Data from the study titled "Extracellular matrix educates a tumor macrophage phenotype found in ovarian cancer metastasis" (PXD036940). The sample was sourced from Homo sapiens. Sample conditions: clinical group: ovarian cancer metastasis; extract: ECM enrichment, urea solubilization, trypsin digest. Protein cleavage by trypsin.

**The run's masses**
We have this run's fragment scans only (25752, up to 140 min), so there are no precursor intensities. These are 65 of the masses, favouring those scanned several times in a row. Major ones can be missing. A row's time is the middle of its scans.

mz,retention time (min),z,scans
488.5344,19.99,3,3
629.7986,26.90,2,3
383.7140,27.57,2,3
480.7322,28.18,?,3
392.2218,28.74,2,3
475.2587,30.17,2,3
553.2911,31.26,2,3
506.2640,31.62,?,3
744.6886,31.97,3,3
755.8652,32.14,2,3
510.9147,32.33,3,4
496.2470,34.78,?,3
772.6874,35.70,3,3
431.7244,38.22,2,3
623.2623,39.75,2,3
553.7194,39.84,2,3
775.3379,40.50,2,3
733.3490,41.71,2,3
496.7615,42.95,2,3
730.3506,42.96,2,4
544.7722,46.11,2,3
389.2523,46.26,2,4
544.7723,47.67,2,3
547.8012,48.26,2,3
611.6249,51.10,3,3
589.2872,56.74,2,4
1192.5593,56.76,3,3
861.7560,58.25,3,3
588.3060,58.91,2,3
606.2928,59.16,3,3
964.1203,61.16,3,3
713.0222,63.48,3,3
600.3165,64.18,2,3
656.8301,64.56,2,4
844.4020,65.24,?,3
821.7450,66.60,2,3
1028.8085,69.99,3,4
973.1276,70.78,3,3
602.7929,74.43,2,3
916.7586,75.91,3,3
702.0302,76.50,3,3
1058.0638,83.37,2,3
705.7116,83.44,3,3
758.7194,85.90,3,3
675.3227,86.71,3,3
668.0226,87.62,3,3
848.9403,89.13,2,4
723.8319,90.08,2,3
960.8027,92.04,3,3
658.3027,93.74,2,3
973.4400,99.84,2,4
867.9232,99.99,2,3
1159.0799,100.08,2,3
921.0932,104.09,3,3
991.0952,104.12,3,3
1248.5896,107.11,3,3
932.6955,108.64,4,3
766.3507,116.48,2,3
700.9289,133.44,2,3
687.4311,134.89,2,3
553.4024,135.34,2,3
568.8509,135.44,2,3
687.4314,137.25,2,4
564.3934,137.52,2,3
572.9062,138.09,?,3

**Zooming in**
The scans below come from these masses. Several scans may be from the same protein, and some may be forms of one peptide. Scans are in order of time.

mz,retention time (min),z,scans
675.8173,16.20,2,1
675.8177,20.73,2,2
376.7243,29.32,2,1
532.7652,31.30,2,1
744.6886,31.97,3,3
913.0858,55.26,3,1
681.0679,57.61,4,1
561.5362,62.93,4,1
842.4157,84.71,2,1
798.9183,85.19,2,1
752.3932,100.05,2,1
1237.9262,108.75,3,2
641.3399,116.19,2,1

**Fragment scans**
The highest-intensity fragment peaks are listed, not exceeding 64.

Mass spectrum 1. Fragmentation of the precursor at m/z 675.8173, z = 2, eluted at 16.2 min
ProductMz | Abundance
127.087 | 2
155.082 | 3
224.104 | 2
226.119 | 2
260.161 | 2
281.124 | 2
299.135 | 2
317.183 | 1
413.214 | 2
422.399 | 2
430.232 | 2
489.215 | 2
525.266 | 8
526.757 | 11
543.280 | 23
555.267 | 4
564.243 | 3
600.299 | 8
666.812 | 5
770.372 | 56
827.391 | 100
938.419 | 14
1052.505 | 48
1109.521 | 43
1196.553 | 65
Peak assignments: {"260.161": "y2", "317.183": "y3", "430.232": "y4", "543.280": "y5", "600.299": "y6", "770.372": "y8", "827.391": "y9", "1052.505": "y11", "526.757": "y11++", "1109.521": "y12", "555.267": "y12++", "1196.553": "y13", "155.082": "b2", "299.135": "b4", "938.419": "y10-NH3", "224.104": "b3-H2O", "281.124": "b4-H2O", "564.243": "b7-NH3", "127.087": "a2", "666.812": "precursor-H2O++", "226.119": "internal PQ"}
Best hit: GPSGPQGP(+15.99)GGP(+15.99)P(+15.99)GP(+15.99)K 75% / something else 25%
Protein: Collagen alpha-1(I) chain (COL1A1, P02452), if the peptide is right

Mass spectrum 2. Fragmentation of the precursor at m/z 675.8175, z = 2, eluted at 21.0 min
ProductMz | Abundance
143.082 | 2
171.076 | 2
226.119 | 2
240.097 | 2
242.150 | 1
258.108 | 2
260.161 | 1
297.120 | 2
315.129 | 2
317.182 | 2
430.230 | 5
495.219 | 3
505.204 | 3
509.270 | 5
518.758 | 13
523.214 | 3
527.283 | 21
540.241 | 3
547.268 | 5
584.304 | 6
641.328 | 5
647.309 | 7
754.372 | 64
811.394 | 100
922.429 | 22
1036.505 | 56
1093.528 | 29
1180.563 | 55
Peak assignments: {"260.161": "y2", "317.182": "y3", "430.230": "y4", "527.283": "y5", "584.304": "y6", "641.328": "y7", "754.372": "y8", "811.394": "y9", "1036.505": "y11", "518.758": "y11++", "1093.528": "y12", "547.268": "y12++", "1180.563": "y13", "647.309": "y14++", "171.076": "b2", "258.108": "b3", "315.129": "b4", "540.241": "b6", "242.150": "y2-H2O", "922.429": "y10-NH3", "240.097": "b3-H2O", "297.120": "b4-H2O", "523.214": "b6-NH3", "143.082": "a2", "226.119": "internal PQ", "495.219": "internal P(+15.99)GGPP(+15.99)G"}
Best hit: GP(+15.99)SGPQGP(+15.99)GGPP(+15.99)GP(+15.99)K 75% / something else 25%
Protein: Collagen alpha-1(I) chain (COL1A1, P02452), if the peptide is right

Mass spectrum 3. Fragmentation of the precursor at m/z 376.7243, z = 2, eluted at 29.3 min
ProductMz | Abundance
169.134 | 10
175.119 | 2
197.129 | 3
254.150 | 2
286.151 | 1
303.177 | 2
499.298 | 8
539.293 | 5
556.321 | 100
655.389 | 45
Peak assignments: {"175.119": "y1", "303.177": "y3", "499.298": "y5", "556.321": "y6", "655.389": "y7", "197.129": "b2", "254.150": "b3", "286.151": "y3-NH3", "539.293": "y6-NH3", "169.134": "a2"}
Best hit: PVGPVGAR 99%
Protein: Collagen alpha-1(I) chain (COL1A1, P02452)

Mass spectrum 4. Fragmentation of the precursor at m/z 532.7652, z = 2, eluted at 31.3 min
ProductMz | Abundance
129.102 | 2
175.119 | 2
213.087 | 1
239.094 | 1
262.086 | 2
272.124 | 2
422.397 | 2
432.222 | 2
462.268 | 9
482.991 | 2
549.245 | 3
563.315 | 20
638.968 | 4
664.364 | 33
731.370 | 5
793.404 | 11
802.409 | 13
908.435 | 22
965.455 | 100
Peak assignments: {"175.119": "y1", "462.268": "y4", "563.315": "y5", "664.364": "y6", "793.404": "y7", "908.435": "y8", "965.455": "y9", "272.124": "b3", "129.102": "a2"}
Best hit: VGDETTSSLR 99%
Protein: Collagen alpha-1(XIV) chain (COL14A1, Q05707)

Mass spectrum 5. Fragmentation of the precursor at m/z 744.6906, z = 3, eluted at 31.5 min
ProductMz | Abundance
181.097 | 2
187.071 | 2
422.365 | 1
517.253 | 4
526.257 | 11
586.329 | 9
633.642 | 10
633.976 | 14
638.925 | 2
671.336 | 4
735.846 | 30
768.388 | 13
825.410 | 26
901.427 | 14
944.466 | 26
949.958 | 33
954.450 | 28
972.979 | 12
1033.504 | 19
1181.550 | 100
Peak assignments: {"671.336": "y7", "768.388": "y8", "825.410": "y9", "526.257": "y11++", "944.466": "y20++", "972.979": "y21++", "187.071": "b2", "1181.550": "b13", "1033.504": "y11-H2O", "517.253": "y11-H2O++"}
Best hit: GETGPAGRP(+15.99)GEVGP(+15.99)P(+15.99)GPP(+15.99)GPAGEK 25% / GETGPAGRP(+15.99)GEVGP(+15.99)P(+15.99)GPPGP(+15.99)AGEK 10% / something else 65%
Same sequence; the site is what is uncertain.
Protein: Collagen alpha-1(I) chain (COL1A1, P02452), if the peptide is right

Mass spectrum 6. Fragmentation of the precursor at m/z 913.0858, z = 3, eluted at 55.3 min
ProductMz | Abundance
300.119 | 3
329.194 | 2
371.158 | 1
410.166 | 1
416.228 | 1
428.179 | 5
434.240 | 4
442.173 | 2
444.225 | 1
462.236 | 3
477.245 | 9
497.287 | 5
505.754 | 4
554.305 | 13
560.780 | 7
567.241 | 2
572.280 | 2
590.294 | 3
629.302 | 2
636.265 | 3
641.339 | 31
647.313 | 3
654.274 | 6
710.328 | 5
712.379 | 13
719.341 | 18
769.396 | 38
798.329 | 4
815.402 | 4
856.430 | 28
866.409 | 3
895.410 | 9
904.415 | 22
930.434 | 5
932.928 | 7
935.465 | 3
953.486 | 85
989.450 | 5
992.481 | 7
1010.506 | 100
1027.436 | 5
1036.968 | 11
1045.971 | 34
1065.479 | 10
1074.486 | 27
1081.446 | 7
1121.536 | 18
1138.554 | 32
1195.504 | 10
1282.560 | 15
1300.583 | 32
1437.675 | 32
Peak assignments: {"329.194": "y3", "497.287": "y5", "554.305": "y6", "641.339": "y7", "712.379": "y8", "769.396": "y9", "856.430": "y10", "953.486": "y11", "477.245": "y11++", "1010.506": "y12", "505.754": "y12++", "1138.554": "y13", "1045.971": "y23++", "1074.486": "y24++", "462.236": "b5", "590.294": "b6", "647.313": "b7", "935.465": "y11-H2O", "1121.536": "y13-NH3", "560.780": "y13-H2O++", "1036.968": "y23-H2O++", "1065.479": "y24-H2O++", "444.225": "b5-H2O", "572.280": "b6-H2O", "629.302": "b7-H2O", "434.240": "a5"}
Best hit: GFSGLQGPPGPPGS(+79.97)PGEQGPSGASGPAGPR 90%
Protein: Collagen alpha-1(I) chain (COL1A1, P02452)

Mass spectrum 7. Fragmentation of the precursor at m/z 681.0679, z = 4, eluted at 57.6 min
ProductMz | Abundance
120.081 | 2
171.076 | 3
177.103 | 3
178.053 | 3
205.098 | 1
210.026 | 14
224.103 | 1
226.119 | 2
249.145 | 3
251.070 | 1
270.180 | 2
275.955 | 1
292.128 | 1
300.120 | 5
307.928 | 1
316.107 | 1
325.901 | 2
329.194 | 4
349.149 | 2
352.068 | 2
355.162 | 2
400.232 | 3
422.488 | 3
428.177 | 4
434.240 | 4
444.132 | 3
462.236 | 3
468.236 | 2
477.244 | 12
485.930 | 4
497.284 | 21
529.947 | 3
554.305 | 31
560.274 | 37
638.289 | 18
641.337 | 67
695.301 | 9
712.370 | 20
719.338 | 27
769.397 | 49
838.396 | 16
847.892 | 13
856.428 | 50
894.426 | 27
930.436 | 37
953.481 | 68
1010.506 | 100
Relative to scan 6, this peptide measures about 15.99 Da lighter. Shared peaks include that scan's y6, y7, y8, y9, y10, y11, y11++ and y12.
Peak assignments: {"329.194": "y3", "400.232": "y4", "497.284": "y5", "249.145": "y5++", "554.305": "y6", "641.337": "y7", "712.370": "y8", "769.397": "y9", "856.428": "y10", "953.481": "y11", "477.244": "y11++", "1010.506": "y12", "719.338": "y16++", "847.892": "y19++", "205.098": "b2", "292.128": "b3", "349.149": "b4", "462.236": "b5", "930.436": "b10", "468.236": "y11-H2O++", "177.103": "a2", "434.240": "a5", "171.076": "internal GP(+15.99)", "226.119": "internal GPA", "300.120": "internal P(+15.99)GE", "355.162": "internal PP(+15.99)GS", "428.177": "internal P(+15.99)GEQ", "120.081": "imm F"}
Best hit: GFSGLQGP(+15.99)P(+15.99)GPP(+15.99)GSP(+15.99)GEQGPSGASGPAGPR 55% / GFSGLQGPP(+15.99)GP(+15.99)P(+15.99)GSP(+15.99)GEQGPSGASGPAGPR 10% / something else 35%
Same sequence; the site is what is uncertain.
Protein: Collagen alpha-1(I) chain (COL1A1, P02452), if the peptide is right

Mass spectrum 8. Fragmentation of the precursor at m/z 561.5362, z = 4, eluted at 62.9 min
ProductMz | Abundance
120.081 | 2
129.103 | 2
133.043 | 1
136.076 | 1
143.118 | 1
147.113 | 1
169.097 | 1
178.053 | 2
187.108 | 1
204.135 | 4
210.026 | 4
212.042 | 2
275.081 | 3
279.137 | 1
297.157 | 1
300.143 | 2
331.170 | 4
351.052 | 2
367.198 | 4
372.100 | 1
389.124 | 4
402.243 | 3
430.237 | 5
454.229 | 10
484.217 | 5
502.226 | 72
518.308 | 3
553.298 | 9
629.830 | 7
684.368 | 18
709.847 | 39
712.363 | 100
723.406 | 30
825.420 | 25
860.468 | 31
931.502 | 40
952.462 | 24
Peak assignments: {"147.113": "y1", "204.135": "y2", "367.198": "y3", "454.229": "y4", "553.298": "y5", "723.406": "y7", "860.468": "y8", "931.502": "y9", "629.830": "y12++", "709.847": "y13++", "502.226": "b6", "300.143": "b7++", "712.363": "b8", "129.103": "y1-H2O", "187.108": "y2-NH3", "169.097": "b2-NH3", "484.217": "b6-H2O", "684.368": "a8", "275.081": "internal C(+57.02)N", "389.124": "internal C(+57.02)NN", "133.043": "imm C(cam)", "136.076": "imm Y"}
Best hit: KGDSGGPLLC(+57.02)NNVAHGIVSYGK 99%
Protein: Cathepsin G (CTSG, P08311)

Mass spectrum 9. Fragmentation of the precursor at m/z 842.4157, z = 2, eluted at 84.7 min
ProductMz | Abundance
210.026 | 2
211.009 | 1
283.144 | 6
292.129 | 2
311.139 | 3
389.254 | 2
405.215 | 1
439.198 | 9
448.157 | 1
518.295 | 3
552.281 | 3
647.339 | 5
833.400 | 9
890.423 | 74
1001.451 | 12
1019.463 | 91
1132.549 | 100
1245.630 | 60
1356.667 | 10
Peak assignments: {"389.254": "y3", "518.295": "y4", "647.339": "y5", "833.400": "y7", "890.423": "y8", "1019.463": "y9", "1132.549": "y10", "1245.630": "y11", "311.139": "b2", "439.198": "b3", "552.281": "b4", "1001.451": "y9-H2O", "1356.667": "y12-NH3", "283.144": "a2", "292.129": "internal YQ", "405.215": "internal YQL"}
Best hit: FYQLLEGGEEETLR 99%
Protein: Unconventional myosin-Ic (MYO1C, O00159)

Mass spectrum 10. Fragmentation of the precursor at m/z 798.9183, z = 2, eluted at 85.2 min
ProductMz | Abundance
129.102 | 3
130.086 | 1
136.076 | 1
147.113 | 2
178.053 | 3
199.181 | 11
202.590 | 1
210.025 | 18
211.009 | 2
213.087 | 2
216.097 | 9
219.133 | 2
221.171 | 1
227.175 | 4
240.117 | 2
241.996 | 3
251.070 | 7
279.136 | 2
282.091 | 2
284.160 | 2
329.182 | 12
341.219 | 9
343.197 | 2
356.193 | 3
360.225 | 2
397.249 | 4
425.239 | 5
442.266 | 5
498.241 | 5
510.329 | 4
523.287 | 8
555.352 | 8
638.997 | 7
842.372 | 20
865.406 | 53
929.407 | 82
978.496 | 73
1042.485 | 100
Peak assignments: {"147.113": "y1", "360.225": "y3", "523.287": "y4", "842.372": "y7", "929.407": "y8", "1042.485": "y9", "227.175": "b2", "442.266": "b4", "555.352": "b5", "129.102": "y1-H2O", "130.086": "y1-NH3", "343.197": "y3-NH3", "865.406": "y8-CH4SO", "978.496": "y9-CH4SO", "425.239": "b4-NH3", "199.181": "a2", "216.097": "internal TN", "329.182": "internal ITN", "341.219": "internal NLL", "136.076": "imm Y"}
Best hit: LITNLLSGM(+15.99)DYNVK 99%
Protein: Collagen alpha-1(XIV) chain (COL14A1, Q05707)

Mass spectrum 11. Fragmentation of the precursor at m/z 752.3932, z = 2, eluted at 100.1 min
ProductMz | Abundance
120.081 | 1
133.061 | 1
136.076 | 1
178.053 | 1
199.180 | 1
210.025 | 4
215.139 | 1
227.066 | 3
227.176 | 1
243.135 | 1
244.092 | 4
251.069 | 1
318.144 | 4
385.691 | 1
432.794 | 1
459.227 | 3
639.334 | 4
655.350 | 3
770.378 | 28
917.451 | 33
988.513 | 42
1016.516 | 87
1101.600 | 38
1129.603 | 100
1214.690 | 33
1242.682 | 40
Peak assignments: {"133.061": "y1", "655.350": "b6", "770.378": "b7", "385.691": "b7++", "917.451": "b8", "459.227": "b8++", "1016.516": "b9", "1129.603": "b10", "1242.682": "b11", "244.092": "y2-H2O", "988.513": "a9", "1101.600": "a10", "1214.690": "a11", "199.180": "internal LL-CO", "215.139": "internal LE-CO", "227.176": "internal LL", "243.135": "internal LE", "120.081": "imm F"}
Best hit: DRVGVQDFVLLEN 99%
Protein: Unconventional myosin-Ic (MYO1C, O00159)

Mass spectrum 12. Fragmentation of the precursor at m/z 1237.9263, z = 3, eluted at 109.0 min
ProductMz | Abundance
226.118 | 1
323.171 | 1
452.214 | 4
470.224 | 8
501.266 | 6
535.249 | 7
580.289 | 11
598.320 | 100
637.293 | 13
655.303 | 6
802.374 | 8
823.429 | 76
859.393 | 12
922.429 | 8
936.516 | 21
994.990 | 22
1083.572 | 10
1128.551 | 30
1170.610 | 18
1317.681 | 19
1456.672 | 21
Peak assignments: {"501.266": "y4", "598.320": "y5", "823.429": "y7", "936.516": "y8", "1083.572": "y9", "1170.610": "y10", "1317.681": "y11", "994.990": "y18++", "1128.551": "y21++", "655.303": "b8", "922.429": "b11", "1456.672": "b17", "637.293": "b8-H2O", "226.118": "internal PQ", "323.171": "internal PQP", "452.214": "internal PPQE", "535.249": "internal P(+15.99)P(+15.99)GPPG"}
Best hit: TGDAGPVGPP(+15.99)GP(+15.99)P(+15.99)GPPGP(+15.99)PGPPSAGFDFSFLPQPPQEK 10% / TGDAGPVGP(+15.99)PGP(+15.99)P(+15.99)GPPGPP(+15.99)GPPSAGFDFSFLPQPPQEK 10% / TGDAGPVGP(+15.99)PGPP(+15.99)GPP(+15.99)GP(+15.99)PGPPSAGFDFSFLPQPPQEK 10% / something else 70%
Same sequence; the site is what is uncertain.
Protein: Collagen alpha-1(I) chain (COL1A1, P02452), if the peptide is right

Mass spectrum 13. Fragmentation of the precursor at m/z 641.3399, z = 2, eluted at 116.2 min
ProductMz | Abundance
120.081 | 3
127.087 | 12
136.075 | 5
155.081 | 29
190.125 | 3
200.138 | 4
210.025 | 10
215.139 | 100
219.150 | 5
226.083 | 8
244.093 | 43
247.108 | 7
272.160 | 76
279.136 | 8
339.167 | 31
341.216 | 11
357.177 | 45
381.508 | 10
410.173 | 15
Peak assignments: {"215.139": "y2", "272.160": "y3", "244.093": "b2", "357.177": "b3", "226.083": "b2-H2O", "339.167": "b3-H2O", "127.087": "internal GP-CO", "155.081": "internal GP", "341.216": "internal NLI", "136.075": "imm Y"}
Best hit: ENLIYTYIGPV 80% / something else 20%
Protein: Unconventional myosin-Ic (MYO1C, O00159), if the peptide is right

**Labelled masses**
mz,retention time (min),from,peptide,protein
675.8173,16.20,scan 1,GPSGPQGP(+15.99)GGP(+15.99)P(+15.99)GP(+15.99)K (uncertain),"COL1A1, if the peptide is right"
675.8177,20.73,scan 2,GP(+15.99)SGPQGP(+15.99)GGPP(+15.99)GP(+15.99)K (uncertain),"COL1A1, if the peptide is right"
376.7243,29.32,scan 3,PVGPVGAR,COL1A1
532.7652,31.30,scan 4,VGDETTSSLR,COL14A1
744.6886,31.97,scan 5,GETGPAGRP(+15.99)GEVGP(+15.99)P(+15.99)GPP(+15.99)GPAGEK (only a guess),"COL1A1, if the peptide is right"
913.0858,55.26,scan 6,GFSGLQGPPGPPGS(+79.97)PGEQGPSGASGPAGPR,COL1A1
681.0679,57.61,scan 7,GFSGLQGP(+15.99)P(+15.99)GPP(+15.99)GSP(+15.99)GEQGPSGASGPAGPR (uncertain),"COL1A1, if the peptide is right"
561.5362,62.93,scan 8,KGDSGGPLLC(+57.02)NNVAHGIVSYGK,CTSG
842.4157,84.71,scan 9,FYQLLEGGEEETLR,MYO1C
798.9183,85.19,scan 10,LITNLLSGM(+15.99)DYNVK,COL14A1
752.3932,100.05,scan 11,DRVGVQDFVLLEN,MYO1C
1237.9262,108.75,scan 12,TGDAGPVGPP(+15.99)GP(+15.99)P(+15.99)GPPGP(+15.99)PGPPSAGFDFSFLPQPPQEK (only a guess),"COL1A1, if the peptide is right"
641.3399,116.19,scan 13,ENLIYTYIGPV (uncertain),"MYO1C, if the peptide is right"

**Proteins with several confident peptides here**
- Scans 3 and 6: 2 peptides of Collagen alpha-1(I) chain (COL1A1, P02452). These scans cover residues 1077-1084 and 1112-1141 of its 1464 residues. Scans 1, 2, 5, 7 and 12 may belong here too.
- Scans 4 and 10: 2 peptides of Collagen alpha-1(XIV) chain (COL14A1, Q05707). These scans cover residues 743-752 and 885-898 of its 1796 residues.
- Scans 9 and 11: 2 peptides of Unconventional myosin-Ic (MYO1C, O00159). These scans cover residues 44-56 and 240-253 of its 1063 residues. Scan 13 may belong here too.